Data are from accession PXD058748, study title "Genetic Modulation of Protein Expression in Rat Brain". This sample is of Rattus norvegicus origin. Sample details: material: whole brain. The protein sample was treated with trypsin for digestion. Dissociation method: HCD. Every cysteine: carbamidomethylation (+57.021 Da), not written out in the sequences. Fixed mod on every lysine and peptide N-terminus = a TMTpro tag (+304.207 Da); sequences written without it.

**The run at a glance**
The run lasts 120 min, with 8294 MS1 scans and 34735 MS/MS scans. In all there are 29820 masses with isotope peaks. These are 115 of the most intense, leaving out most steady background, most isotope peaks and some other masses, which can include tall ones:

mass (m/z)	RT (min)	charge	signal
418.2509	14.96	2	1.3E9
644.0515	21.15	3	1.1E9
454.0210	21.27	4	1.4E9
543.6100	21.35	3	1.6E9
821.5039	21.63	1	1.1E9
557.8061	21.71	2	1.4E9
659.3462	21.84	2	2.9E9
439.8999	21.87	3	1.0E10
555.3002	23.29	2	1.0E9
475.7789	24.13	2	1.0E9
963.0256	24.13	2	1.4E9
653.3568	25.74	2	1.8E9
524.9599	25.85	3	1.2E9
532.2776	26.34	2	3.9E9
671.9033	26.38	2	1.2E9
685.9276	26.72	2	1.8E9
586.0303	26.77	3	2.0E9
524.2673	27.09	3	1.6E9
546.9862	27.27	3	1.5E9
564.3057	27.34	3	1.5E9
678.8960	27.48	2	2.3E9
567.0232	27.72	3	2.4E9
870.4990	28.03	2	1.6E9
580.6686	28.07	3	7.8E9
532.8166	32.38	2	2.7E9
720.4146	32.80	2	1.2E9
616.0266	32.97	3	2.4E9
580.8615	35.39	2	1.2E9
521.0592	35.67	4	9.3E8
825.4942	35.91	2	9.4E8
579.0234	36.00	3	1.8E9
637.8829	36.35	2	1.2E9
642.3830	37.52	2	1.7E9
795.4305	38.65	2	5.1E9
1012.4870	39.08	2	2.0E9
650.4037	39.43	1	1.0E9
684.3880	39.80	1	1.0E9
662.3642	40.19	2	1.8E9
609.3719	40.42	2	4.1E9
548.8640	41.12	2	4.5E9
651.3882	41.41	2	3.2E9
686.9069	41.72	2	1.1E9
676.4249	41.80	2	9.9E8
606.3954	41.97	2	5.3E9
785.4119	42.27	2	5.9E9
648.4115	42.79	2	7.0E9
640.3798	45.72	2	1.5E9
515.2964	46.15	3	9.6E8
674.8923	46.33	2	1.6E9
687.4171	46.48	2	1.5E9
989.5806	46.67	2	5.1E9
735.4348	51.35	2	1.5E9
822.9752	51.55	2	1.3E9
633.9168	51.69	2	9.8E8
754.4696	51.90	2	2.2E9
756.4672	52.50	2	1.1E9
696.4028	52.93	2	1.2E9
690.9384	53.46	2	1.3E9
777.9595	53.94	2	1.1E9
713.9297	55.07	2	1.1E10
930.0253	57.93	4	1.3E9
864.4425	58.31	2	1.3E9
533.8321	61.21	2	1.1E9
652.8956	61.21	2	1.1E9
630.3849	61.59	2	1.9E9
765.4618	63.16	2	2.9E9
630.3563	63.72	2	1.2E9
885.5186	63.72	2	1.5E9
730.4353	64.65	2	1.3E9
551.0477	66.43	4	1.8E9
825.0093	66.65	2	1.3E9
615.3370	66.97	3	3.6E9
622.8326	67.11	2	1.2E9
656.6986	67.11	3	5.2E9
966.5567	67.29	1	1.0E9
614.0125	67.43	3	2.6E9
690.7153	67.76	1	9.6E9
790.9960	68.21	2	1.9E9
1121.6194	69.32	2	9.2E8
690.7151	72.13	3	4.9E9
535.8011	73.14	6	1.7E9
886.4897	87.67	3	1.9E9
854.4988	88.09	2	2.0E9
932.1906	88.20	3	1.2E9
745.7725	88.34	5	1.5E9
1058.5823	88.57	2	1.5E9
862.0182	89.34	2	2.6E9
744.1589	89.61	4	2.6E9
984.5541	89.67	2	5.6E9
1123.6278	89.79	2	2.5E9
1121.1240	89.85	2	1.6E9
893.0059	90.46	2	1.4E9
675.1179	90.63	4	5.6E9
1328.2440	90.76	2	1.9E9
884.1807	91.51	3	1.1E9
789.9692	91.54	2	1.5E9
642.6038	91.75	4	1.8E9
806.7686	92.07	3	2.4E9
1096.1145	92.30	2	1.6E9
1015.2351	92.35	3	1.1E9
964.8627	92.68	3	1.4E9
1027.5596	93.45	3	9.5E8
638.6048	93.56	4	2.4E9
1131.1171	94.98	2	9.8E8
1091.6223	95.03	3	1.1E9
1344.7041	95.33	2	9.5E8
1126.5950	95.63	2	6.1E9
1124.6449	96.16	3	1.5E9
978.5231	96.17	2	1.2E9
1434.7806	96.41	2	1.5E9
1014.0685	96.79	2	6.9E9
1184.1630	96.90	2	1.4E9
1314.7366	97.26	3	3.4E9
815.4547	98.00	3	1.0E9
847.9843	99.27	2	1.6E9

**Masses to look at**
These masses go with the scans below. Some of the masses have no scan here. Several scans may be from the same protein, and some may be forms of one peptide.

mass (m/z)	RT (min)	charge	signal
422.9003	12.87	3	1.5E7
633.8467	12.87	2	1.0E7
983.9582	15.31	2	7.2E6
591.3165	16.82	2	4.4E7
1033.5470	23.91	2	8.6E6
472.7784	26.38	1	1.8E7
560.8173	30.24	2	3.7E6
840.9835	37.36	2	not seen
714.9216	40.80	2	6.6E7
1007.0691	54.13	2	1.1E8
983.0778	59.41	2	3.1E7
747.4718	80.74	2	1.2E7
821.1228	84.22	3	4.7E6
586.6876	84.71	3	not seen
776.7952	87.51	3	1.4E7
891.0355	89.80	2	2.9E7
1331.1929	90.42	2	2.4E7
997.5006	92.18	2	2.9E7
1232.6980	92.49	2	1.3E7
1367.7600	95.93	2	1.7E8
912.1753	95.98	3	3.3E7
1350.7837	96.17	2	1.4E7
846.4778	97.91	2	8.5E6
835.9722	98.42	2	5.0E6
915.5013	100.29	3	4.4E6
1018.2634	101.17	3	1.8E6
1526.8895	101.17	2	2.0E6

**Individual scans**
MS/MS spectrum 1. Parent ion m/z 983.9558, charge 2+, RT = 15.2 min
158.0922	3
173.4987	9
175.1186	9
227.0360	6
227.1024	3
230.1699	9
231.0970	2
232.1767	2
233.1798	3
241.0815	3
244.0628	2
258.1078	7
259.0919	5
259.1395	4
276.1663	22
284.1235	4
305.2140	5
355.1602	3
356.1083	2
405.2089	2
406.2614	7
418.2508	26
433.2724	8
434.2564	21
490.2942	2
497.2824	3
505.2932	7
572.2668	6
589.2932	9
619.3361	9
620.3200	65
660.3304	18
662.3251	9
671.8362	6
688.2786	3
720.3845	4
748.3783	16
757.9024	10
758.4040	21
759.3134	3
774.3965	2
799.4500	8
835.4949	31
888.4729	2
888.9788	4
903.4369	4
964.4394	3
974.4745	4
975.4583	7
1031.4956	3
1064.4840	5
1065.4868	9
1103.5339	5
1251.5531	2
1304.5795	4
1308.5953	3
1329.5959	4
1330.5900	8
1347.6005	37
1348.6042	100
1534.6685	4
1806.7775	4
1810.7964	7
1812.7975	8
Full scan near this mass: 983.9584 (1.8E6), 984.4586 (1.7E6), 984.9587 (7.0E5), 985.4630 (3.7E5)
Assignments: 175.1186 = y1 +R; 276.1663 = y2 +T; 405.2089 = y3 +E; 589.2932 = y5 +PS; 660.3304 = y6 +A; 1064.4840 = y10; 1347.6005 = y13 +PGE; 434.2564 = b1 +E; 505.2932 = b2 +A; 620.3200 = b3 +D; 774.3965 = b5 +PG; 903.4369 = b6 +E; 158.0922 = y1-NH3; 259.1395 = y2-NH3; 572.2668 = y5-NH3; 1329.5959 = y13-H2O; 406.2614 = a1; 284.1235 = int. ADP; 305.2140 = tag ion
Peptide candidates:
1) EADPGETSSEAPSETR - very strong, 99%
Source protein: 1-phosphatidylinositol 4,5-bisphosphate phosphodiesterase beta-1 (Plcb1, P10687)

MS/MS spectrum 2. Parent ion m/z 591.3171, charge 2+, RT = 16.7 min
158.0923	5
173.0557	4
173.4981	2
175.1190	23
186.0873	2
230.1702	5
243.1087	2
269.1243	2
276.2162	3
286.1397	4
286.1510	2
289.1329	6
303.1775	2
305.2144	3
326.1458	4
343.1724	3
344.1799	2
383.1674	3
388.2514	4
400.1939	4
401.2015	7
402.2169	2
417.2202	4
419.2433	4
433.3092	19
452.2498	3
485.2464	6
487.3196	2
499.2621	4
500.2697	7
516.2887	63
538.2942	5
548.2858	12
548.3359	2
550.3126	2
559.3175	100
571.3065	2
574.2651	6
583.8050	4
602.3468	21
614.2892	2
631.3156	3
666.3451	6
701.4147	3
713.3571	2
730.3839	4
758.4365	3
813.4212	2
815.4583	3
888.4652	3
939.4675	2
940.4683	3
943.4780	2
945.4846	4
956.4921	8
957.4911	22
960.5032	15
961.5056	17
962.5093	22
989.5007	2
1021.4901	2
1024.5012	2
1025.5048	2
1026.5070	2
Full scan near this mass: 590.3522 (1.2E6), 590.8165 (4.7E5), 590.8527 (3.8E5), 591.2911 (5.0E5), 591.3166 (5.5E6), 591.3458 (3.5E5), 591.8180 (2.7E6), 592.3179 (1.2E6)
Assignments: 175.1190 = y1 +R; 303.1775 = y2 +Q; 417.2202 = y4 +GG; 516.2887 = y5 +V; 631.3156 = y6 +D; 730.3839 = y7 +V; 452.2498 = b1 +M(ox); 666.3451 = b3 +VD; 158.0923 = y1-NH3; 286.1510 = y2-NH3; 343.1724 = y3-NH3; 400.1939 = y4-NH3; 499.2621 = y5-NH3; 614.2892 = y6-NH3; 713.3571 = y7-NH3; 487.3196 = b2-CH4SO; 602.3468 = b3-CH4SO; 701.4147 = b4-CH4SO; 758.4365 = b5-CH4SO; 815.4583 = b6-CH4SO; 989.5007 = b7-H2O; 559.3175 = precursor-CH4SO++; 243.1087 = int. GGQ; 305.2144 = tag ion
Peptide candidates:
1) M(ox)VDVGGQR - very strong, 99%
Source protein: Guanine nucleotide-binding protein subunit alpha-11 (Gna11, Q9JID2) (or a close relative)

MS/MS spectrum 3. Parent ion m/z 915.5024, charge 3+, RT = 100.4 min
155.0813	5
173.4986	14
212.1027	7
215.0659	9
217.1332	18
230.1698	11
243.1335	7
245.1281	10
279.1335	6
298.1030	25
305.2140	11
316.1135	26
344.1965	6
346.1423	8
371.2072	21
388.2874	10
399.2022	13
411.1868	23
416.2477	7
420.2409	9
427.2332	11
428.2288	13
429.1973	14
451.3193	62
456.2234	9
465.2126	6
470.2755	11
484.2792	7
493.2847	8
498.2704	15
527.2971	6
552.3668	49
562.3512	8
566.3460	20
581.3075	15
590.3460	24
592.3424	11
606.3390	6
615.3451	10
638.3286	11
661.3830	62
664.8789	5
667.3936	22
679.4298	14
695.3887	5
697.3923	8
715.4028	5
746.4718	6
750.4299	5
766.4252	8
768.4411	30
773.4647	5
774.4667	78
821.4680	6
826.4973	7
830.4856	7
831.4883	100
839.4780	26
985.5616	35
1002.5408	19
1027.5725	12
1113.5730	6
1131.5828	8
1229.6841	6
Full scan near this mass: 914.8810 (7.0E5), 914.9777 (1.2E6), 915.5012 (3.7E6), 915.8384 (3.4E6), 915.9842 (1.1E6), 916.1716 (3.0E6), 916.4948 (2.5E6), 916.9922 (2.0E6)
Assignments: 451.3193 = y1 +K; 552.3668 = y2 +T; 667.3936 = y3 +D; 768.4411 = y4 +T; 839.4780 = y5 +A; 1002.5408 = y6 +Y; 1131.5828 = y7 +E; 420.2409 = b1 +D; 590.3460 = b3 +GL; 661.3830 = b4 +A; 774.4667 = b5 +L; 831.4883 = b6 +G; 985.5616 = b8 +PG; 1229.6841 = b10 +PF; 750.4299 = y4-H2O; 821.4680 = y5-H2O; 1113.5730 = y7-H2O; 562.3512 = a3; 746.4718 = a5; 155.0813 = int. GP; 212.1027 = int. GPG; 217.1332 = int. PF-CO; 243.1335 = int. LE; 245.1281 = int. PF; 344.1965 = int. PFV; 399.2022 = int. PGPF; 498.2704 = int. PGPFV; 305.2140 = tag ion
Peptide candidates:
1) DGLALGPGPFVTALEYATDTK - very strong, 99%
Source protein: Haloacid dehalogenase-like hydrolase domain-containing protein 2 (Hdhd2, Q6AYR6)

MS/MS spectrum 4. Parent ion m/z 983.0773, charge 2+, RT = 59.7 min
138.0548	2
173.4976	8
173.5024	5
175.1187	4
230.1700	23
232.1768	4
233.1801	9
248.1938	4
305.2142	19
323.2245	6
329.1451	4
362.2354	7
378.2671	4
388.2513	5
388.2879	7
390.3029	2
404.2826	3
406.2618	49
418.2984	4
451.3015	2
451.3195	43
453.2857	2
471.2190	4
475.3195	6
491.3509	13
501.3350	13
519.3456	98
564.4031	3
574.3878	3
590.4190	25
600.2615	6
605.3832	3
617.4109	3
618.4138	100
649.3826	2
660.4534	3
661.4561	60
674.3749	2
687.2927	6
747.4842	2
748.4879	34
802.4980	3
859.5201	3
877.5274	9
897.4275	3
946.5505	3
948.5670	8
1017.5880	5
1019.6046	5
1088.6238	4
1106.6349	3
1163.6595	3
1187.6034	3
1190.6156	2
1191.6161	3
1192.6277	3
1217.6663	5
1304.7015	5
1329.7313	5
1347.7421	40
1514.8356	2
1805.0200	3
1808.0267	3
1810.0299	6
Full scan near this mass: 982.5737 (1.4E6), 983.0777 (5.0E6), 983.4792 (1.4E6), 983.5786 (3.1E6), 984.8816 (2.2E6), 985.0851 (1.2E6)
Assignments: 451.3195 = y1 +K; 564.4031 = y2 +L; 661.4561 = y3 +P; 748.4879 = y4 +S; 877.5274 = y5 +E; 948.5670 = y6 +A; 1019.6046 = y7 +A; 1106.6349 = y8 +S; 1163.6595 = y9 +G; 1347.7421 = y11 +PS; 674.3749 = y11++; 406.2618 = b1 +T; 519.3456 = b2 +L; 618.4138 = b3 +V; 802.4980 = b5 +PS; 859.5201 = b6 +G; 946.5505 = b7 +S; 1017.5880 = b8 +A; 1088.6238 = b9 +A; 1217.6663 = b10 +E; 1304.7015 = b11 +S; 1514.8356 = b13 +PL; 1329.7313 = y11-H2O; 501.3350 = b2-H2O; 378.2671 = a1; 491.3509 = a2; 590.4190 = a3; 329.1451 = int. PSGS; 471.2190 = int. PSGSAA; 305.2142 = tag ion
Peptide candidates:
1) TLVPSGSAAESPLK - very strong, 99%
Source protein: CRACD like (Cracdl, A0A8I6AQQ3)

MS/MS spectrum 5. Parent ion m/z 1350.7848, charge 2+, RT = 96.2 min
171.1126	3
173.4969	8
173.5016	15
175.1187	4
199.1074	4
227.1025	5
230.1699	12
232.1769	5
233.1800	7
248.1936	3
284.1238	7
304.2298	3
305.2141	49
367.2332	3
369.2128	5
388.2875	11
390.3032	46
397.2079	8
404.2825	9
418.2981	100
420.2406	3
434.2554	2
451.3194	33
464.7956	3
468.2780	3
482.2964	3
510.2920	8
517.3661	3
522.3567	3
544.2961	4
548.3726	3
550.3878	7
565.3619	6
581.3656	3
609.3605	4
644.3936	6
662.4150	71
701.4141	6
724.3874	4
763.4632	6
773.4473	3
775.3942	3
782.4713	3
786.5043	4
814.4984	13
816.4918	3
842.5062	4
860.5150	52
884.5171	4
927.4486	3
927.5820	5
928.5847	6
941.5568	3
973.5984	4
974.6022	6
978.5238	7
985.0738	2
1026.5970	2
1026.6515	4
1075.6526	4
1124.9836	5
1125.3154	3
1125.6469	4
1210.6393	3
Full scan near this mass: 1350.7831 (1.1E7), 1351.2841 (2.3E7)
Assignments: 451.3194 = y1 +K; 565.3619 = y2 +N; 662.4150 = y3 +P; 763.4632 = y4 +T; 860.5150 = y5 +P; 973.5984 = y6 +I; 418.2981 = b1 +I; 644.3936 = b3 +PE; 701.4141 = b4 +G; 814.4984 = b5 +I; 927.5820 = b6 +L; 1026.6515 = b7 +V; 842.5062 = y5-H2O; 390.3032 = a1; 786.5043 = a5; 171.1126 = int. GI; 199.1074 = int. PT; 227.1025 = int. PE; 284.1238 = int. PEG; 397.2079 = int. PEGI; 510.2920 = int. PEGIL; 609.3605 = int. PEGILV; 305.2141 = tag ion; 928.5847 = b6 M+1
Peptide candidates:
1) IPEGILVDSDGLITIPTPNK - very strong, 99%
Source protein: Elongation factor-like GTPase 1 (Efl1, A6JCK4)

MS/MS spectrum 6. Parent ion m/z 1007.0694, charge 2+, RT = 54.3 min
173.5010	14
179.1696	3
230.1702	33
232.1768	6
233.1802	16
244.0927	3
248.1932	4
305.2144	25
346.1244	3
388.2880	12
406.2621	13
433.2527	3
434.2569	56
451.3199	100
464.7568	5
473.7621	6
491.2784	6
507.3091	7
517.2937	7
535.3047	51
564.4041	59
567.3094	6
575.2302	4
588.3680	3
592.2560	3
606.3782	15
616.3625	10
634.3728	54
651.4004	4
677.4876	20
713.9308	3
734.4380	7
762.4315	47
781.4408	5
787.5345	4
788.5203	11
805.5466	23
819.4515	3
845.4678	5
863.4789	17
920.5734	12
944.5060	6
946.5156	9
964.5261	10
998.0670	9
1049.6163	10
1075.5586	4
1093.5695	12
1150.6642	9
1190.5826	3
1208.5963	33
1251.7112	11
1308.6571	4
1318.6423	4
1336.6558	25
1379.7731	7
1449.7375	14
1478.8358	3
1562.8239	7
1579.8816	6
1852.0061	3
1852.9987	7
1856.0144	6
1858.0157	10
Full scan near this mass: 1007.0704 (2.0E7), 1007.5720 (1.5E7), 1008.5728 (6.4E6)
Assignments: 451.3199 = y1 +K; 564.4041 = y2 +L; 677.4876 = y3 +I; 805.5466 = y4 +Q; 920.5734 = y5 +D; 1049.6163 = y6 +E; 1150.6642 = y7 +T; 1251.7112 = y8 +T; 1379.7731 = y9 +Q; 1478.8358 = y10 +V; 1579.8816 = y11 +T; 434.2569 = b1 +E; 535.3047 = b2 +T; 634.3728 = b3 +V; 762.4315 = b4 +Q; 863.4789 = b5 +T; 964.5261 = b6 +T; 1093.5695 = b7 +E; 1208.5963 = b8 +D; 1336.6558 = b9 +Q; 1449.7375 = b10 +I; 1562.8239 = b11 +L; 787.5345 = y4-H2O; 788.5203 = y4-NH3; 781.4408 = y11-H2O++; 517.2937 = b2-H2O; 616.3625 = b3-H2O; 845.4678 = b5-H2O; 946.5156 = b6-H2O; 1075.5586 = b7-H2O; 1190.5826 = b8-H2O; 1318.6423 = b9-H2O; 406.2621 = a1; 507.3091 = a2; 606.3782 = a3; 734.4380 = a4; 1308.6571 = a9; 998.0670 = precursor-H2O++; 244.0927 = int. DQ; 346.1244 = int. TED; 305.2144 = tag ion
Peptide candidates:
1) ETVQTTEDQILK - very strong, 99%
Source protein: Vinculin (Vcl, P85972)

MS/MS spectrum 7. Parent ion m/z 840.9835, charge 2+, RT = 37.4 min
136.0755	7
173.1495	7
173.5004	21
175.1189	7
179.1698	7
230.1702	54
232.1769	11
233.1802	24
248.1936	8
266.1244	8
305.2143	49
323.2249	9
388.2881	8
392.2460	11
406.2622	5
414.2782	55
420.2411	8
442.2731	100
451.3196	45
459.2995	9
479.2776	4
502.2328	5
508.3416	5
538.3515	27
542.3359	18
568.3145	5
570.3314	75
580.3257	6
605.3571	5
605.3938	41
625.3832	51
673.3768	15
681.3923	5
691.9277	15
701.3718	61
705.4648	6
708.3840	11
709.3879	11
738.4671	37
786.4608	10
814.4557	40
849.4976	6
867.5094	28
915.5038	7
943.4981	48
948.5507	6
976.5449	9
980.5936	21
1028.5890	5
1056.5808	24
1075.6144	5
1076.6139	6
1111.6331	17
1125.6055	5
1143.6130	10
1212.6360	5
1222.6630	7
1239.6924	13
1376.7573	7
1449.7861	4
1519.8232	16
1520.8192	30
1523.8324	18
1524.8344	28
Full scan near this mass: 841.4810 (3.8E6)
Assignments: 451.3196 = y1 +K; 738.4671 = y3 +MR; 867.5094 = y4 +E; 980.5936 = y5 +L; 1111.6331 = y6 +M; 1239.6924 = y7 +Q; 442.2731 = b1 +H; 570.3314 = b2 +Q; 701.3718 = b3 +M; 814.4557 = b4 +L; 943.4981 = b5 +E; 849.4976 = y4-H2O; 1222.6630 = y7-NH3; 1212.6360 = b7-H2O; 414.2782 = a1; 542.3359 = a2; 673.3768 = a3; 786.4608 = a4; 915.5038 = a5; 502.2328 = int. QMLE; 305.2143 = tag ion
Peptide candidates:
1) HQMLEMRK - very strong, 98%
Source protein: Protein MCM10 homolog (Mcm10, D3Z8C4)

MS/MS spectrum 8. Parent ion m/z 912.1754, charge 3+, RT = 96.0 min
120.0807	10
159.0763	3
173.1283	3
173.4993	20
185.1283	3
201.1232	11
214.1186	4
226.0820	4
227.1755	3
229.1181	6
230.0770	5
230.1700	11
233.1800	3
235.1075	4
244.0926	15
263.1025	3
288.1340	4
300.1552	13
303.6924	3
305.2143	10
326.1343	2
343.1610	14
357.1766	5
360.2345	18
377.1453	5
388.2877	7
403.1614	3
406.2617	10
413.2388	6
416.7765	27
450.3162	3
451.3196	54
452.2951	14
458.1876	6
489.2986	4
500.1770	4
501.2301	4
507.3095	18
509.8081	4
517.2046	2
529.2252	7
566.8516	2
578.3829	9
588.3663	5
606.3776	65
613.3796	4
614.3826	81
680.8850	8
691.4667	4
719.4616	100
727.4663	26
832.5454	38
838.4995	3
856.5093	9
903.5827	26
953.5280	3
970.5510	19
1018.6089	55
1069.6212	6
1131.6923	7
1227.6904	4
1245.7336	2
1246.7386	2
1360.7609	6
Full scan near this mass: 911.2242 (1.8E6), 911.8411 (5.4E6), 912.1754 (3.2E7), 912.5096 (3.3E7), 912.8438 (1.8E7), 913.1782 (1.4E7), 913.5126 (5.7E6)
Assignments: 451.3196 = y1 +K; 614.3826 = y2 +Y; 727.4663 = y3 +I; 856.5093 = y4 +E; 970.5510 = y5 +N; 1069.6212 = y6 +V; 1227.6904 = y8 +GT; 406.2617 = b1 +T; 507.3095 = b2 +T; 606.3776 = b3 +V; 719.4616 = b4 +L; 832.5454 = b5 +L; 903.5827 = b6 +A; 1018.6089 = b7 +D; 1131.6923 = b8 +I; 1245.7336 = b9 +N; 1360.7609 = b10 +D; 838.4995 = y4-H2O; 953.5280 = y5-NH3; 489.2986 = b2-H2O; 588.3663 = b3-H2O; 578.3829 = a3; 691.4667 = a4; 159.0763 = int. GT; 173.1283 = int. TV-CO; 185.1283 = int. LA; 201.1232 = int. TV; 214.1186 = int. VN; 226.0820 = int. NE-H2O; 227.1755 = int. LL; 229.1181 = int. DI; 230.0770 = int. ND; 235.1075 = int. DF-CO; 244.0926 = int. NE; 263.1025 = int. DF; 300.1552 = int. LAD; 343.1610 = int. DIN; 357.1766 = int. NEI; 377.1453 = int. NDF; 413.2388 = int. LLAD; 458.1876 = int. DIND; 120.0807 = immonium F; 305.2143 = tag ion; 1246.7386 = b9 M+1
Peptide candidates:
1) TTVLLADINDFGTVNEIYK - very strong, 99%
Source protein: 2-iminobutanoate/2-iminopropanoate deaminase (Rida, P52759)

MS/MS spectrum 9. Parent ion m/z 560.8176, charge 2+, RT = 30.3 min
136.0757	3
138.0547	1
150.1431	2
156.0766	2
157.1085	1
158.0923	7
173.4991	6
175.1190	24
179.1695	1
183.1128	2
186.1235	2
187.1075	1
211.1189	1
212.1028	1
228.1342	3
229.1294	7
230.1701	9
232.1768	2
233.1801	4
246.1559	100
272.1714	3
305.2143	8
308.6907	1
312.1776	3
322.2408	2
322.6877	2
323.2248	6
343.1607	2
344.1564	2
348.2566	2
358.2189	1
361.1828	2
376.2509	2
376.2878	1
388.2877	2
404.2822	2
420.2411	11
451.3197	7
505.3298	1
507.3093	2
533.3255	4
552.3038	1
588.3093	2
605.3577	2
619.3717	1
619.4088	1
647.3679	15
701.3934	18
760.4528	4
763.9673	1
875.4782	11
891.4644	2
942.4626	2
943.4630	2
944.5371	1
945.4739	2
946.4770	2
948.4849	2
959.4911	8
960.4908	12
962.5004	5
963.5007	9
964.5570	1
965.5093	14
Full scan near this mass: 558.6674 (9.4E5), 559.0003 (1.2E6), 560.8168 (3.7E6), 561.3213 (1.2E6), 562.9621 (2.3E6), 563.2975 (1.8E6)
Assignments: 175.1190 = y1 +R; 246.1559 = y2 +A; 361.1828 = y3 +D; 588.3093 = y5 +NI; 701.3934 = y6 +L; 420.2411 = b1 +D; 533.3255 = b2 +L; 647.3679 = b3 +N; 760.4528 = b4 +I; 875.4782 = b5 +D; 157.1085 = y1-H2O; 158.0923 = y1-NH3; 229.1294 = y2-NH3; 344.1564 = y3-NH3; 505.3298 = a2; 619.3717 = a3; 552.3038 = precursor-NH3++; 228.1342 = int. LN; 343.1607 = int. NID; 305.2143 = tag ion
Peptide candidates:
1) DLNIDAR - strong, 85%
2) none of these - very weak, 15%
Source protein: WD repeat-containing protein 81 (Wdr81, D4A929)

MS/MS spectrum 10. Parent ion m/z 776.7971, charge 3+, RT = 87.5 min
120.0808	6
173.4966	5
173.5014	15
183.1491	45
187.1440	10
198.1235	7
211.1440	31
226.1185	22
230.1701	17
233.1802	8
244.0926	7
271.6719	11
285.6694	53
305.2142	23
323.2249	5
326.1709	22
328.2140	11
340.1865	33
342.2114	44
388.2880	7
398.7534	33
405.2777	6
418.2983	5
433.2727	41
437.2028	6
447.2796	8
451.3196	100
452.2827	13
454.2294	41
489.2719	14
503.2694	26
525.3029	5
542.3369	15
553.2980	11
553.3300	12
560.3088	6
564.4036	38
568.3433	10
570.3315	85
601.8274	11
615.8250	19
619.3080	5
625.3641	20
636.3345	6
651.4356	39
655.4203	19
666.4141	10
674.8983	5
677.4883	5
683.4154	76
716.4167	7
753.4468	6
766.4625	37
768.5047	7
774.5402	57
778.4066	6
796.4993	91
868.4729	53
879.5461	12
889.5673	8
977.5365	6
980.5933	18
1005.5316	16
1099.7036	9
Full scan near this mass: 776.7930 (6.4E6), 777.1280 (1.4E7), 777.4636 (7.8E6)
Assignments: 451.3196 = y1 +K; 564.4036 = y2 +I; 651.4356 = y3 +S; 766.4625 = y4 +D; 879.5461 = y5 +I; 980.5933 = y6 +T; 433.2727 = b1 +Q; 570.3315 = b2 +H; 285.6694 = b2++; 683.4154 = b3 +I; 342.2114 = b3++; 796.4993 = b4 +I; 398.7534 = b4++; 447.2796 = b5++ +P; 568.3433 = b7++ +LE; 625.3641 = b8++ +N; 674.8983 = b9++ +V; 716.4167 = b10-H2O++; 405.2777 = a1; 542.3369 = a2; 655.4203 = a3; 768.5047 = a4; 183.1491 = int. IP-CO; 211.1440 = int. IP; 244.0926 = int. EN; 340.1865 = int. PLE; 454.2294 = int. PLEN; 553.2980 = int. PLENV; 305.2142 = tag ion
Peptide candidates:
1) QHIIPLENVTIDSIK - very strong, 99%
Source protein: Pleckstrin homology domain-containing family F member 2 (Plekhf2, B1WBV4)

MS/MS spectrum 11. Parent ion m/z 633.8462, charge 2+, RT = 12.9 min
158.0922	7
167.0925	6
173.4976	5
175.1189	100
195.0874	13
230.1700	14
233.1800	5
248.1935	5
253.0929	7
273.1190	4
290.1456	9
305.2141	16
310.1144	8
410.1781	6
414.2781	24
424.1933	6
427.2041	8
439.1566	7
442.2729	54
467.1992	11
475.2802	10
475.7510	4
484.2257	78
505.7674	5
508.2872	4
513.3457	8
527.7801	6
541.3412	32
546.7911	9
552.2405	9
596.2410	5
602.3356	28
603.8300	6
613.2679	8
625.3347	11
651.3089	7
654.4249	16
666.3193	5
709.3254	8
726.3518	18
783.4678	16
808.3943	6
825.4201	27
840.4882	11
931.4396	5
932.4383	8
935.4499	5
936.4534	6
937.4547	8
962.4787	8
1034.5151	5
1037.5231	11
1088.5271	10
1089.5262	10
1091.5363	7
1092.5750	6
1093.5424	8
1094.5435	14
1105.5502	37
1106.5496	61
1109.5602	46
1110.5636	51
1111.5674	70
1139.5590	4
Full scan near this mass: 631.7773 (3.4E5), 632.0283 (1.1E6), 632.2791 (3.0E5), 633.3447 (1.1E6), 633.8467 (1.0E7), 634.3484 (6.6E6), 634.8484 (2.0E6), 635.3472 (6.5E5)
Assignments: 175.1189 = y1 +R; 290.1456 = y2 +D; 427.2041 = y3 +H; 484.2257 = y4 +G; 613.2679 = y5 +E; 726.3518 = y6 +L; 825.4201 = y7 +V; 442.2729 = b1 +H; 541.3412 = b2 +V; 654.4249 = b3 +L; 783.4678 = b4 +E; 840.4882 = b5 +G; 1092.5750 = b7 +HD; 546.7911 = b7++; 158.0922 = y1-NH3; 273.1190 = y2-NH3; 410.1781 = y3-NH3; 467.1992 = y4-NH3; 596.2410 = y5-NH3; 709.3254 = y6-NH3; 808.3943 = y7-NH3; 414.2781 = a1; 513.3457 = a2; 625.3347 = precursor-NH3++; 167.0925 = int. GH-CO; 195.0874 = int. GH; 253.0929 = int. HD; 310.1144 = int. GHD; 439.1566 = int. EGHD; 305.2141 = tag ion
Peptide candidates:
1) HVLEGHDR - very strong, 99%
Source protein: Coatomer subunit alpha (Copa, G3V6T1)

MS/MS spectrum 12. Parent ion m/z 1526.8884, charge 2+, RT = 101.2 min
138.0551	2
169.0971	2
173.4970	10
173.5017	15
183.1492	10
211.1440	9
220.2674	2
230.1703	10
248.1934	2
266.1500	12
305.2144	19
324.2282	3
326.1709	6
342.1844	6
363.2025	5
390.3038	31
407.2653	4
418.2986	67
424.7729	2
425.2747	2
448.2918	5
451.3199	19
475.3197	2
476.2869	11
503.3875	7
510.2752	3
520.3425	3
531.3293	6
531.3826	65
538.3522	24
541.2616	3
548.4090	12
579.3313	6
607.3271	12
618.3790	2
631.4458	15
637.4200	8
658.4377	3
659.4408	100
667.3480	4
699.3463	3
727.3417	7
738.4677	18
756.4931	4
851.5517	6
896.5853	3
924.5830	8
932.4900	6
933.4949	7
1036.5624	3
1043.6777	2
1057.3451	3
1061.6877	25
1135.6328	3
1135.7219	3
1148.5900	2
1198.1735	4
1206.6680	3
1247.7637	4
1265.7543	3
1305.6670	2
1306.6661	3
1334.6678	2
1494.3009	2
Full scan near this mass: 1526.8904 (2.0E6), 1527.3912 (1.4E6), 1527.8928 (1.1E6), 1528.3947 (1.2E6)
Assignments: 451.3199 = y1 +K; 538.3522 = y2 +S; 637.4200 = y3 +V; 738.4677 = y4 +T; 851.5517 = y5 +L; 1061.6877 = y7 +PL; 1247.7637 = y8 +W; 418.2986 = b1 +L; 531.3826 = b2 +L; 659.4408 = b3 +Q; 756.4931 = b4 +P; 924.5830 = b6 +PA; 1265.7543 = b9 +PIM; 520.3425 = y2-H2O; 1043.6777 = y7-H2O; 390.3038 = a1; 503.3875 = a2; 631.4458 = a3; 896.5853 = a6; 169.0971 = int. PA; 183.1492 = int. PI-CO; 211.1440 = int. PI; 266.1500 = int. PPA; 324.2282 = int. PLL; 326.1709 = int. PLD; 342.1844 = int. PIM; 363.2025 = int. PPAP; 425.2747 = int. PLLT; 476.2869 = int. PPAPI; 510.2752 = int. PAPIM; 541.2616 = int. PLDTN; 607.3271 = int. PPAPIM; 667.3480 = int. PIMPLD; 727.3417 = int. PLDTNW; 305.2144 = tag ion
Peptide candidates:
1) LLQPPAPIMPLDTNWPLLTVSK - very strong, 99%
Source protein: Coatomer subunit alpha (Copa, G3V6T1)

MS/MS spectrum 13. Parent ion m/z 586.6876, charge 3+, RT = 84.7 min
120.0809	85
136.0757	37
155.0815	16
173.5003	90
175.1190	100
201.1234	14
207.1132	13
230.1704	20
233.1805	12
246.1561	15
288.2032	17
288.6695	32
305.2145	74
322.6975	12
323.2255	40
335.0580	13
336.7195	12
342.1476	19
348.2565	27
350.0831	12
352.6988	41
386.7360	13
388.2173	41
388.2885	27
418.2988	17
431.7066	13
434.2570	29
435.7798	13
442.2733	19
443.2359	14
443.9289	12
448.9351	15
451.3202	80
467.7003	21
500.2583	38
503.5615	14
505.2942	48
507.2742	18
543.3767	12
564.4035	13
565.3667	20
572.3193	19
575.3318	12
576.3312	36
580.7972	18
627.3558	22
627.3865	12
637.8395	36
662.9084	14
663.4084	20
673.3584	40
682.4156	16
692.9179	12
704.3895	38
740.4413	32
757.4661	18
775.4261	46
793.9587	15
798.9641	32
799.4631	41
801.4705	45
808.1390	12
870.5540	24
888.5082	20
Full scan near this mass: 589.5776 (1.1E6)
Assignments: 175.1190 = y1 +R; 322.6975 = y5++; 757.4661 = y6 +L; 870.5540 = y7 +L; 435.7798 = y7++; 627.3865 = y11++; 662.9084 = y12++ +A; 442.2733 = y12+++; 434.2570 = b1 +E; 505.2942 = b2 +A; 576.3312 = b3 +A; 704.3895 = b4 +Q; 775.4261 = b5 +A; 888.5082 = b6 +L; 627.3558 = y5-NH3; 740.4413 = y6-NH3; 305.2145 = tag ion; 663.4084 = y12++ M+1
Peptide candidates:
1) EAAQALLLAELRR - very strong, 99%
Source protein: WD repeat-containing protein 7 (Wdr7, Q9ERH3)

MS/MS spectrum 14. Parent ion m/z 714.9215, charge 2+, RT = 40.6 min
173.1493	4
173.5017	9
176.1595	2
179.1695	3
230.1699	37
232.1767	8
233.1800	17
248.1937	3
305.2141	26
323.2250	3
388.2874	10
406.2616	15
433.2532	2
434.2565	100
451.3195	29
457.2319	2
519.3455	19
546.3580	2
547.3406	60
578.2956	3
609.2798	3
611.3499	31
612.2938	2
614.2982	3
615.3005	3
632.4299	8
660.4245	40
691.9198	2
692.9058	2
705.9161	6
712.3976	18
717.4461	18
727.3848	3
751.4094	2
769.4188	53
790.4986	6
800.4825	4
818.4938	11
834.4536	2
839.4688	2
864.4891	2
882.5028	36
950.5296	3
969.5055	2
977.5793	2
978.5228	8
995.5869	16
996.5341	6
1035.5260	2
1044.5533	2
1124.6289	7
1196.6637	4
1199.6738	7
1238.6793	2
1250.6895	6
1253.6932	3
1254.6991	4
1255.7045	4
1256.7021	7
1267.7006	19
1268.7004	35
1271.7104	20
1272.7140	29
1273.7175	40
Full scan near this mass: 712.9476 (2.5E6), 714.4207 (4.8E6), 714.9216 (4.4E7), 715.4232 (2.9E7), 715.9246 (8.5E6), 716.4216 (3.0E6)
Assignments: 451.3195 = y1 +K; 611.3499 = y2 +C; 712.3976 = y3 +T; 769.4188 = y4 +G; 882.5028 = y5 +L; 995.5869 = y6 +I; 434.2565 = b1 +E; 547.3406 = b2 +I; 660.4245 = b3 +L; 717.4461 = b4 +G; 818.4938 = b5 +T; 978.5228 = b6 +C; 751.4094 = y4-H2O; 864.4891 = y5-H2O; 977.5793 = y6-H2O; 800.4825 = b5-H2O; 406.2616 = a1; 519.3455 = a2; 632.4299 = a3; 790.4986 = a5; 950.5296 = a6; 705.9161 = precursor-H2O++; 305.2141 = tag ion
Peptide candidates:
1) EILGTCK - very strong, 99%
Source protein: Vinculin (Vcl, P85972)

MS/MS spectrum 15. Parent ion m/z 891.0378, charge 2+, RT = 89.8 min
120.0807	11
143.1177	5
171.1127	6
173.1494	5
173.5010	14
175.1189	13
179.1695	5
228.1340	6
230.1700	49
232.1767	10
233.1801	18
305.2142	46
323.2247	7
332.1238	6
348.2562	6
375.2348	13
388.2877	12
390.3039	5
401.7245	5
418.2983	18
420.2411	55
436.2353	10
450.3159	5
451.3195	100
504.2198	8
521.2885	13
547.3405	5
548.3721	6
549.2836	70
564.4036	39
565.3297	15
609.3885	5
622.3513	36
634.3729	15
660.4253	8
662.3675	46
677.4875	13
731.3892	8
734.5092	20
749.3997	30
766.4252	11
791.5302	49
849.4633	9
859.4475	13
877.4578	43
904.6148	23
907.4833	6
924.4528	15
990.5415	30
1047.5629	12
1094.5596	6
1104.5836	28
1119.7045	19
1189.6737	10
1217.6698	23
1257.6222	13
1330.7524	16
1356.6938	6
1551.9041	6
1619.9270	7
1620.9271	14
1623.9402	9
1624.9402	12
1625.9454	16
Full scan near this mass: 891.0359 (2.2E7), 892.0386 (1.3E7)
Assignments: 451.3195 = y1 +K; 564.4036 = y2 +L; 677.4875 = y3 +L; 734.5092 = y4 +G; 791.5302 = y5 +G; 904.6148 = y6 +L; 1119.7045 = y8 +SQ; 420.2411 = b1 +D; 549.2836 = b2 +E; 662.3675 = b3 +I; 749.3997 = b4 +S; 877.4578 = b5 +Q; 990.5415 = b6 +L; 1047.5629 = b7 +G; 1104.5836 = b8 +G; 1217.6698 = b9 +L; 1330.7524 = b10 +L; 731.3892 = b4-H2O; 859.4475 = b5-H2O; 521.2885 = a2; 634.3729 = a3; 849.4633 = a5; 1189.6737 = a9; 143.1177 = int. LG-CO; 171.1127 = int. LG; 228.1340 = int. LGG; 305.2142 = tag ion
Peptide candidates:
1) DEISQLGGLLK - very strong, 99%
Source protein: Golgin subfamily A member 4 (Golga4, Q5U4E6)

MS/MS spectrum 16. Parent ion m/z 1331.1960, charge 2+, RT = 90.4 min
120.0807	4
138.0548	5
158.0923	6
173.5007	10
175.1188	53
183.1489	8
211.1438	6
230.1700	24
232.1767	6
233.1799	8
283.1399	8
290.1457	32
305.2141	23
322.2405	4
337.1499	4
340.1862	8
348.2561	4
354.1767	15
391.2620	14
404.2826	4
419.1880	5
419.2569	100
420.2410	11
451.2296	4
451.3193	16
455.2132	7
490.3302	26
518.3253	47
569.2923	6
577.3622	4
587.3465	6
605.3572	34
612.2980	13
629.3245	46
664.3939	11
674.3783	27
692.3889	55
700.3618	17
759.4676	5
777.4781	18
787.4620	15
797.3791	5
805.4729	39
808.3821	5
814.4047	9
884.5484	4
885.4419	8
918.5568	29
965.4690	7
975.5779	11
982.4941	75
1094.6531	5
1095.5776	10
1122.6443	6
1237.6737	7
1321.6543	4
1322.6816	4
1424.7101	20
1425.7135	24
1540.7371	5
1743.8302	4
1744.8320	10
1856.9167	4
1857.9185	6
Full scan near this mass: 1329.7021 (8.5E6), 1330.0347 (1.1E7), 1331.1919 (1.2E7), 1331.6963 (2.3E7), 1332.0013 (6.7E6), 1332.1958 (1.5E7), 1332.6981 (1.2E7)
Assignments: 175.1188 = y1 +R; 290.1457 = y2 +D; 419.1880 = y3 +E; 629.3245 = y5 +PI; 700.3618 = y6 +A; 814.4047 = y7 +N; 885.4419 = y8 +A; 982.4941 = y9 +P; 1095.5776 = y10 +L; 1424.7101 = y13 +SNQ; 1743.8302 = y16 +GFD; 1856.9167 = y17 +L; 419.2569 = b1 +N; 518.3253 = b2 +V; 605.3572 = b3 +S; 692.3889 = b4 +S; 805.4729 = b5 +I; 918.5568 = b6 +L; 975.5779 = b7 +G; 1122.6443 = b8 +F; 1237.6737 = b9 +D; 158.0923 = y1-NH3; 612.2980 = y5-NH3; 797.3791 = y7-NH3; 965.4690 = y9-NH3; 587.3465 = b3-H2O; 674.3783 = b4-H2O; 787.4620 = b5-H2O; 391.2620 = a1; 490.3302 = a2; 577.3622 = a3; 664.3939 = a4; 777.4781 = a5; 1094.6531 = a8; 1322.6816 = precursor-NH3++; 183.1489 = int. LP-CO; 211.1438 = int. LP; 283.1399 = int. PAN; 340.1862 = int. PIE; 354.1767 = int. PANA; 451.2296 = int. PANAP; 455.2132 = int. PIED; 120.0807 = immonium F; 305.2141 = tag ion; 1425.7135 = y13 M+1; 1857.9185 = y17 M+1
Peptide candidates:
1) NVSSILGFDSNQLPANAPIEDR - very strong, 99%
Source protein: [Pyruvate dehydrogenase [acetyl-transferring]]-phosphatase 1, mitochondrial (Pdp1, O88483)

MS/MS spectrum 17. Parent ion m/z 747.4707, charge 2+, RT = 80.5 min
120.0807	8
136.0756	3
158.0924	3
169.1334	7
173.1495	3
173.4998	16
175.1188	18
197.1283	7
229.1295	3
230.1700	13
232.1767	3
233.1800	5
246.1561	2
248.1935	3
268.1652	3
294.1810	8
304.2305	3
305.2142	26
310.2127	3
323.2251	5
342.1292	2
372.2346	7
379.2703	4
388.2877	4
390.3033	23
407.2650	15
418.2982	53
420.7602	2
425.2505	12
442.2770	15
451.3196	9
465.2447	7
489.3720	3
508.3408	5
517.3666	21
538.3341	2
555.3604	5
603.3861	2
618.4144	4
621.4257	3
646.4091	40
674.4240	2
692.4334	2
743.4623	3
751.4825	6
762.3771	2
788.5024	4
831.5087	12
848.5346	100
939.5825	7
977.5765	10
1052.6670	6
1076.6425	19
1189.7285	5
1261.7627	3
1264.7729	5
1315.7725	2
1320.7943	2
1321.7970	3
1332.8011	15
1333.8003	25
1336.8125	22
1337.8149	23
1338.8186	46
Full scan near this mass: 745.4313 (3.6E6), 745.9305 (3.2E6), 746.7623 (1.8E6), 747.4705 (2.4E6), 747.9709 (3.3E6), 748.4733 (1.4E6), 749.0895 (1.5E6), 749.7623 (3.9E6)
Assignments: 175.1188 = y1 +R; 246.1561 = y2 +A; 442.2770 = y4 +PV; 555.3604 = y5 +L; 751.4825 = y7 +PV; 848.5346 = y8 +P; 977.5765 = y9 +E; 1076.6425 = y10 +V; 418.2982 = b1 +L; 517.3666 = b2 +V; 646.4091 = b3 +E; 743.4623 = b4 +P; 939.5825 = b6 +PV; 1052.6670 = b7 +L; 158.0924 = y1-NH3; 229.1295 = y2-NH3; 425.2505 = y4-NH3; 538.3341 = y5-NH3; 831.5087 = y8-NH3; 390.3033 = a1; 489.3720 = a2; 618.4144 = a3; 169.1334 = int. PV-CO; 197.1283 = int. PV; 268.1652 = int. PVA; 294.1810 = int. PPV; 310.2127 = int. PVL; 407.2650 = int. PPVL; 603.3861 = int. PPVLPV; 305.2142 = tag ion
Peptide candidates:
1) LVEPPVLPVAR - very strong, 99%
Source protein: RCG59981 (Elfn2, A6HSL8)

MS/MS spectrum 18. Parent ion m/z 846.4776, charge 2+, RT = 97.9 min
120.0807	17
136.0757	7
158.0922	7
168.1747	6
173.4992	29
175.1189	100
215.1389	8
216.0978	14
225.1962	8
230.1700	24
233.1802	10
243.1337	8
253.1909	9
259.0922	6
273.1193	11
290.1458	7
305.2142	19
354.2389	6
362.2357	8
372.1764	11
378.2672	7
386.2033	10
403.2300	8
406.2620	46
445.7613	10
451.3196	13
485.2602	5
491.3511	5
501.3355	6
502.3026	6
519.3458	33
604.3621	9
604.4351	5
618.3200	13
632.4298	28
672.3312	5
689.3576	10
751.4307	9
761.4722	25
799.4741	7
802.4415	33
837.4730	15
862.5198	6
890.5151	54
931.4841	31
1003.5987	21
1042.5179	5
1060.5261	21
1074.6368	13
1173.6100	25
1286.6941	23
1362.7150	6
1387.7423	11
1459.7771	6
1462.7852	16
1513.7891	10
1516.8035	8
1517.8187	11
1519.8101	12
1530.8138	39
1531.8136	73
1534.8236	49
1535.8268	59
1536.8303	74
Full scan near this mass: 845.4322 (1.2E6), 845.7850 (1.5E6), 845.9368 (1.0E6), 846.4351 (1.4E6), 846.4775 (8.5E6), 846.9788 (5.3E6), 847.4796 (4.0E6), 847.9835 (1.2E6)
Assignments: 175.1189 = y1 +R; 290.1458 = y2 +D; 403.2300 = y3 +L; 618.3200 = y5 +SQ; 689.3576 = y6 +A; 802.4415 = y7 +L; 931.4841 = y8 +E; 1060.5261 = y9 +E; 1173.6100 = y10 +L; 1286.6941 = y11 +L; 406.2620 = b1 +T; 519.3458 = b2 +L; 632.4298 = b3 +L; 761.4722 = b4 +E; 890.5151 = b5 +E; 1003.5987 = b6 +L; 1074.6368 = b7 +A; 158.0922 = y1-NH3; 273.1193 = y2-NH3; 386.2033 = y3-NH3; 672.3312 = y6-NH3; 1042.5179 = y9-H2O; 501.3355 = b2-H2O; 378.2672 = a1; 491.3511 = a2; 604.4351 = a3; 862.5198 = a5; 837.4730 = precursor-H2O++; 215.1389 = int. LE-CO; 216.0978 = int. SQ; 243.1337 = int. LE; 259.0922 = int. EE; 372.1764 = int. LEE; 485.2602 = int. LLEE; 305.2142 = tag ion
Peptide candidates:
1) TLLEELASQLDR - very strong, 99%
Source protein: Golgin subfamily A member 4 (Golga4, Q5U4E6)

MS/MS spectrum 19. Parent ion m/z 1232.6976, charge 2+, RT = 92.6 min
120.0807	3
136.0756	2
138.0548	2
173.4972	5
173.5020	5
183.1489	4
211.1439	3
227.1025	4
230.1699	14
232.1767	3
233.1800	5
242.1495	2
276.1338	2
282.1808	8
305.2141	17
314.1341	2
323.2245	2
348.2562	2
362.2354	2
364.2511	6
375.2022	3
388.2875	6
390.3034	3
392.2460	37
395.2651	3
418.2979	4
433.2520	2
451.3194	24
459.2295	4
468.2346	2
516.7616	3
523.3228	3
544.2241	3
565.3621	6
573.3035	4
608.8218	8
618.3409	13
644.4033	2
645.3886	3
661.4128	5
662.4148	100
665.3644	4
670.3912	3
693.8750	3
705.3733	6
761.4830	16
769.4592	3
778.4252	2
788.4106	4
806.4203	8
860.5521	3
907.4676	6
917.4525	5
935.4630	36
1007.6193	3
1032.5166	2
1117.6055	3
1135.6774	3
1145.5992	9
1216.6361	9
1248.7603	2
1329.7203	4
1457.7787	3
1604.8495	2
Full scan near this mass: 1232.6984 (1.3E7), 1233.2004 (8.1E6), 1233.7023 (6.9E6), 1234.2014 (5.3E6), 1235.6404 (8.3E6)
Assignments: 451.3194 = y1 +K; 565.3621 = y2 +N; 662.4148 = y3 +P; 761.4830 = y4 +V; 860.5521 = y5 +V; 1007.6193 = y6 +F; 1135.6774 = y8 +GA; 1248.7603 = y9 +L; 392.2460 = b1 +S; 618.3409 = b3 +PE; 705.3733 = b4 +S; 806.4203 = b5 +T; 935.4630 = b6 +E; 1032.5166 = b7 +P; 1145.5992 = b8 +L; 1216.6361 = b9 +A; 1329.7203 = b10 +L; 1457.7787 = b12 +GA; 1604.8495 = b13 +F; 644.4033 = y3-H2O; 645.3886 = y3-NH3; 788.4106 = b5-H2O; 917.4525 = b6-H2O; 364.2511 = a1; 778.4252 = a5; 907.4676 = a6; 1117.6055 = a8; 183.1489 = int. PL-CO; 211.1439 = int. PL; 227.1025 = int. PE; 242.1495 = int. ALG; 276.1338 = int. GAF; 282.1808 = int. PLA; 314.1341 = int. PES; 375.2022 = int. GAFV; 395.2651 = int. PLAL; 523.3228 = int. PLALGA; 544.2241 = int. PESTE; 120.0807 = immonium F; 305.2141 = tag ion
Peptide candidates:
1) SPESTEPLALGAFVVPNK - very strong, 99%
Source protein: Exo/endonuclease G (Exog, A0ABK0LY75)

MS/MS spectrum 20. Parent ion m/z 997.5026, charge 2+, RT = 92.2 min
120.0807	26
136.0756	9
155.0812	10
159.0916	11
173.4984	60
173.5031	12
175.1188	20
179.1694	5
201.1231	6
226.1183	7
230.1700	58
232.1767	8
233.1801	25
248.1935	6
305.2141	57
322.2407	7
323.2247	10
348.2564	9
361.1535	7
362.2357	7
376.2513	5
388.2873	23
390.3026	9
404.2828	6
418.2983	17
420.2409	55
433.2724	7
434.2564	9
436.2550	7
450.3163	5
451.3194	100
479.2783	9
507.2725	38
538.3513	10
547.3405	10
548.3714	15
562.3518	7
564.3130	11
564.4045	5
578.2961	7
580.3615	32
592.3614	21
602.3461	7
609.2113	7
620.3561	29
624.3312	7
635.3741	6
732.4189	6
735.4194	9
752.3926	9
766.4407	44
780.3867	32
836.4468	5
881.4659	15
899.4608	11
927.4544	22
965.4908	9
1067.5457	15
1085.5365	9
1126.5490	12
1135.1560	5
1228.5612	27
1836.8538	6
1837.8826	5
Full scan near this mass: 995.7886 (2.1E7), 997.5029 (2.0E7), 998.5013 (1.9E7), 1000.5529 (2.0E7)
Assignments: 451.3194 = y1 +K; 580.3615 = y2 +E; 766.4407 = y3 +W; 881.4659 = y4 +D; 1067.5457 = y5 +W; 420.2409 = b1 +D; 507.2725 = b2 +S; 620.3561 = b3 +I; 780.3867 = b4 +C; 927.4544 = b5 +F; 1228.5612 = b7 +WD; 562.3518 = y2-H2O; 602.3461 = b3-H2O; 479.2783 = a2; 592.3614 = a3; 752.3926 = a4; 899.4608 = a5; 201.1231 = int. SI; 361.1535 = int. SIC; 609.2113 = int. CFWD; 120.0807 = immonium F; 159.0916 = immonium W; 305.2141 = tag ion
Peptide candidates:
1) DSICFWDWEK - very strong, 99%
Source protein: Regulatory associated protein of MTOR, complex 1 (Rptor, D3ZDU2)

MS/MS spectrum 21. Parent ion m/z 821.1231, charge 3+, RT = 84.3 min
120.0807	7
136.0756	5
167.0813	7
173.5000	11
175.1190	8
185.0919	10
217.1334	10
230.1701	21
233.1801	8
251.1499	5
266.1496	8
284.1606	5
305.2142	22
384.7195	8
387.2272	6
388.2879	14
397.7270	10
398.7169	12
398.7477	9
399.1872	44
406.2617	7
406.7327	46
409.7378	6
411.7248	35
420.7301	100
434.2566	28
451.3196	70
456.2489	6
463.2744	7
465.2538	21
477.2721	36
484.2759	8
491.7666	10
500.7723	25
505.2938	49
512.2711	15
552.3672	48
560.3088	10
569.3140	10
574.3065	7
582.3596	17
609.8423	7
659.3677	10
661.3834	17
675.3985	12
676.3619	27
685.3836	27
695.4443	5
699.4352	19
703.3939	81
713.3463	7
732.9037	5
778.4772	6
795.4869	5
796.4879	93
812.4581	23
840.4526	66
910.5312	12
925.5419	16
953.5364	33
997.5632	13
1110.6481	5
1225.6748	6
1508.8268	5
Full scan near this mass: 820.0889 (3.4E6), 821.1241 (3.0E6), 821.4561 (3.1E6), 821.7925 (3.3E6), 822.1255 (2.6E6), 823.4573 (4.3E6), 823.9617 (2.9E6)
Assignments: 451.3196 = y1 +K; 552.3672 = y2 +T; 699.4352 = y3 +F; 796.4879 = y4 +P; 398.7477 = y4++; 910.5312 = y5 +N; 997.5632 = y6 +S; 1110.6481 = y7 +L; 1225.6748 = y8 +D; 1508.8268 = y11 +PSV; 434.2566 = b1 +E; 505.2938 = b2 +A; 703.3939 = b4 +PT; 840.4526 = b5 +H; 420.7301 = b5++; 953.5364 = b6 +L; 477.2721 = b6++; 569.3140 = b8++ +PS; 676.3619 = b10++ +VD; 732.9037 = b11++ +L; 778.4772 = y4-H2O; 685.3836 = b4-H2O; 411.7248 = b5-H2O++; 560.3088 = b8-H2O++; 609.8423 = b9-H2O++; 406.2617 = a1; 675.3985 = a4; 812.4581 = a5; 925.5419 = a6; 167.0813 = int. PS-H2O; 185.0919 = int. PS; 251.1499 = int. HL; 266.1496 = int. PSV-H2O; 284.1606 = int. PSV; 399.1872 = int. PSVD; 512.2711 = int. PSVDL; 120.0807 = immonium F; 305.2142 = tag ion
Peptide candidates:
1) EAPTHLPSVDLSNPFTK - very strong, 99%
Source protein: Regulation of nuclear pre-mRNA domain containing 2 (Rprd2, A0A0G2JTD1)

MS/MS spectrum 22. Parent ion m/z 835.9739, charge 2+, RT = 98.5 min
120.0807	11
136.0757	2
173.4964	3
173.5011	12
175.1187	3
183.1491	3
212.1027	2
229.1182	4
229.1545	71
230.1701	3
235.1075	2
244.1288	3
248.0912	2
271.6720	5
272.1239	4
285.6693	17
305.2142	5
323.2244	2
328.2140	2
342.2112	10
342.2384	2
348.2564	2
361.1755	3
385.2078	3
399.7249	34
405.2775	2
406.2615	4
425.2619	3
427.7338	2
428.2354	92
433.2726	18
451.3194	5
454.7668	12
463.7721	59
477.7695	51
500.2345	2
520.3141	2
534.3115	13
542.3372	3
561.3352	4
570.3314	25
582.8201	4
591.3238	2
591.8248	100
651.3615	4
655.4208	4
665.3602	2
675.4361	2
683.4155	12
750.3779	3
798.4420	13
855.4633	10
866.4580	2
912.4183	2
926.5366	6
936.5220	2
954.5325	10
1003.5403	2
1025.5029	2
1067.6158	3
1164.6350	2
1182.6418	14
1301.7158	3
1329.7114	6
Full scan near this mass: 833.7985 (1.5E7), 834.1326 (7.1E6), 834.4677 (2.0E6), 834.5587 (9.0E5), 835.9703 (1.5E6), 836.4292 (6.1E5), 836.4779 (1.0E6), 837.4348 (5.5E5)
Assignments: 229.1545 = y2 +PL; 342.2384 = y3 +L; 433.2726 = b1 +Q; 570.3314 = b2 +H; 683.4155 = b3 +L; 798.4420 = b4 +D; 855.4633 = b5 +G; 954.5325 = b6 +V; 477.7695 = b6++; 1067.6158 = b7 +L; 534.3115 = b7++; 1182.6418 = b8 +D; 591.8248 = b8++; 1329.7114 = b9 +F; 665.3602 = b9++; 936.5220 = b6-H2O; 1164.6350 = b8-H2O; 582.8201 = b8-H2O++; 405.2775 = a1; 542.3372 = a2; 655.4208 = a3; 926.5366 = a6; 1301.7158 = a9; 229.1182 = int. LD; 272.1239 = int. DGV; 385.2078 = int. LDGV; 120.0807 = immonium F; 305.2142 = tag ion
Peptide candidates:
1) QHLDGVLDFLPL - very strong, 99%
Source protein: Complement C2 (C2, A0A8J8YKQ8)

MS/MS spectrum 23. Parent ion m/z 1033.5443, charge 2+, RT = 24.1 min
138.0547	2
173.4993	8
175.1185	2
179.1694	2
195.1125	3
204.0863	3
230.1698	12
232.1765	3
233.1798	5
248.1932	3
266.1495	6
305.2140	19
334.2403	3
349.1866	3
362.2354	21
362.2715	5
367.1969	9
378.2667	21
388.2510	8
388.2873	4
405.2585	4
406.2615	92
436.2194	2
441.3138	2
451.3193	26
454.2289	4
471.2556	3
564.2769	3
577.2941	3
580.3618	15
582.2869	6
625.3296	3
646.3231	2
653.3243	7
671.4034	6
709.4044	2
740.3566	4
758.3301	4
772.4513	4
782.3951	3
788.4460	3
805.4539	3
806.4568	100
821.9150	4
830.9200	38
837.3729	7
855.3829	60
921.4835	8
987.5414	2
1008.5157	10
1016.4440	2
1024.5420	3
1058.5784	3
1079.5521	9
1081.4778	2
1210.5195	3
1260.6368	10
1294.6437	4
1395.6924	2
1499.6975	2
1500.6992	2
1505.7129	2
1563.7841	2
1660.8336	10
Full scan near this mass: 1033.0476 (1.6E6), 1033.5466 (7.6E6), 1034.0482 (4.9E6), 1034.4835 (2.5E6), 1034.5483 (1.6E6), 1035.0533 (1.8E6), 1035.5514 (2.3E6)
Assignments: 451.3193 = y1 +K; 580.3618 = y2 +E; 709.4044 = y3 +E; 806.4568 = y4 +P; 921.4835 = y5 +D; 1008.5157 = y6 +S; 1079.5521 = y7 +A; 1294.6437 = y9 +SQ; 1395.6924 = y10 +T; 1563.7841 = y12 +PA; 782.3951 = y12++; 1660.8336 = y13 +P; 830.9200 = y13++; 406.2615 = b1 +T; 671.4034 = b4 +PPA; 772.4513 = b5 +T; 987.5414 = b7 +SQ; 1058.5784 = b8 +A; 1260.6368 = b10 +SD; 788.4460 = y4-H2O; 821.9150 = y13-H2O++; 378.2667 = a1; 1024.5420 = precursor-H2O++; 195.1125 = int. PP; 266.1495 = int. PPA; 367.1969 = int. PPAT; 454.2289 = int. PPATS; 582.2869 = int. PPATSQ; 305.2140 = tag ion
Peptide candidates:
1) TPPATSQASDPEEK - very strong, 99%
Source protein: Purkinje cell protein 4-like 1 (Pcp4l1, A0A8I6AUS6)

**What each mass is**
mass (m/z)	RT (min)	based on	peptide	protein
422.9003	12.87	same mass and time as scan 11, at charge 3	HVLEGHDR	Copa
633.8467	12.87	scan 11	HVLEGHDR	Copa
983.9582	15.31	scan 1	EADPGETSSEAPSETR	Plcb1
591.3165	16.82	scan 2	M(ox)VDVGGQR	Gna11 (or a close relative)
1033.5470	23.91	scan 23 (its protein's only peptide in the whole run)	TPPATSQASDPEEK	Pcp4l1 (rests on one peptide)
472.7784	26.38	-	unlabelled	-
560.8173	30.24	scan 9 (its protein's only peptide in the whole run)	DLNIDAR	Wdr81 (rests on one peptide)
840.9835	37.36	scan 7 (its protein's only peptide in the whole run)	HQMLEMRK	Mcm10 (rests on one peptide)
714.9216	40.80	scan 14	EILGTCK	Vcl
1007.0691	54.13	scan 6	ETVQTTEDQILK	Vcl
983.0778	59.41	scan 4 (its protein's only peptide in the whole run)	TLVPSGSAAESPLK	Cracdl (rests on one peptide)
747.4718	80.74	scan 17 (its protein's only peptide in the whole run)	LVEPPVLPVAR	Elfn2 (rests on one peptide)
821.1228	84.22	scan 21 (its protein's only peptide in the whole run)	EAPTHLPSVDLSNPFTK	Rprd2 (rests on one peptide)
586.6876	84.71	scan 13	EAAQALLLAELRR	Wdr7
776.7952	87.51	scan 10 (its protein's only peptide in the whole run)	QHIIPLENVTIDSIK	Plekhf2 (rests on one peptide)
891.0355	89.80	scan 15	DEISQLGGLLK	Golga4
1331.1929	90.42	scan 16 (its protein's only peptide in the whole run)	NVSSILGFDSNQLPANAPIEDR	Pdp1 (rests on one peptide)
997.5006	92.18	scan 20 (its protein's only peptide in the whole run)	DSICFWDWEK	Rptor (rests on one peptide)
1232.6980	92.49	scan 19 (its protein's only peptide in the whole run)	SPESTEPLALGAFVVPNK	Exog (rests on one peptide)
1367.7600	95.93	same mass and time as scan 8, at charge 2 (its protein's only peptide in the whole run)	TTVLLADINDFGTVNEIYK	Rida (rests on one peptide)
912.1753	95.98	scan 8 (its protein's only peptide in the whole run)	TTVLLADINDFGTVNEIYK	Rida (rests on one peptide)
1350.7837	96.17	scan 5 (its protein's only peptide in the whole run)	IPEGILVDSDGLITIPTPNK	Efl1 (rests on one peptide)
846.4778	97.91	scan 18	TLLEELASQLDR	Golga4
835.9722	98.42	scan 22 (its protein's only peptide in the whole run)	QHLDGVLDFLPL	Complement C2 (A0A8J8YKQ8) (rests on one peptide)
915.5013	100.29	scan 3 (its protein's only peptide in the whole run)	DGLALGPGPFVTALEYATDTK	Hdhd2 (rests on one peptide)
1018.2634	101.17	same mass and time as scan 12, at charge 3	LLQPPAPIMPLDTNWPLLTVSK	Copa
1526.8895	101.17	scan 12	LLQPPAPIMPLDTNWPLLTVSK	Copa

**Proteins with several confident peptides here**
- Scans 6 and 14: 2 peptides of Vinculin (Vcl, P85972). These scans cover residues 60-71 and 320-326 of its 1066 residues.
- Scans 11 and 12: 2 peptides of Coatomer subunit alpha (Copa, G3V6T1). These scans cover residues 202-209 and 797-818 of its 1227 residues.
- Scans 15 and 18: 2 peptides of Golgin subfamily A member 4 (Golga4, Q5U4E6). These scans cover residues 802-812 and 1249-1260 of its 2259 residues.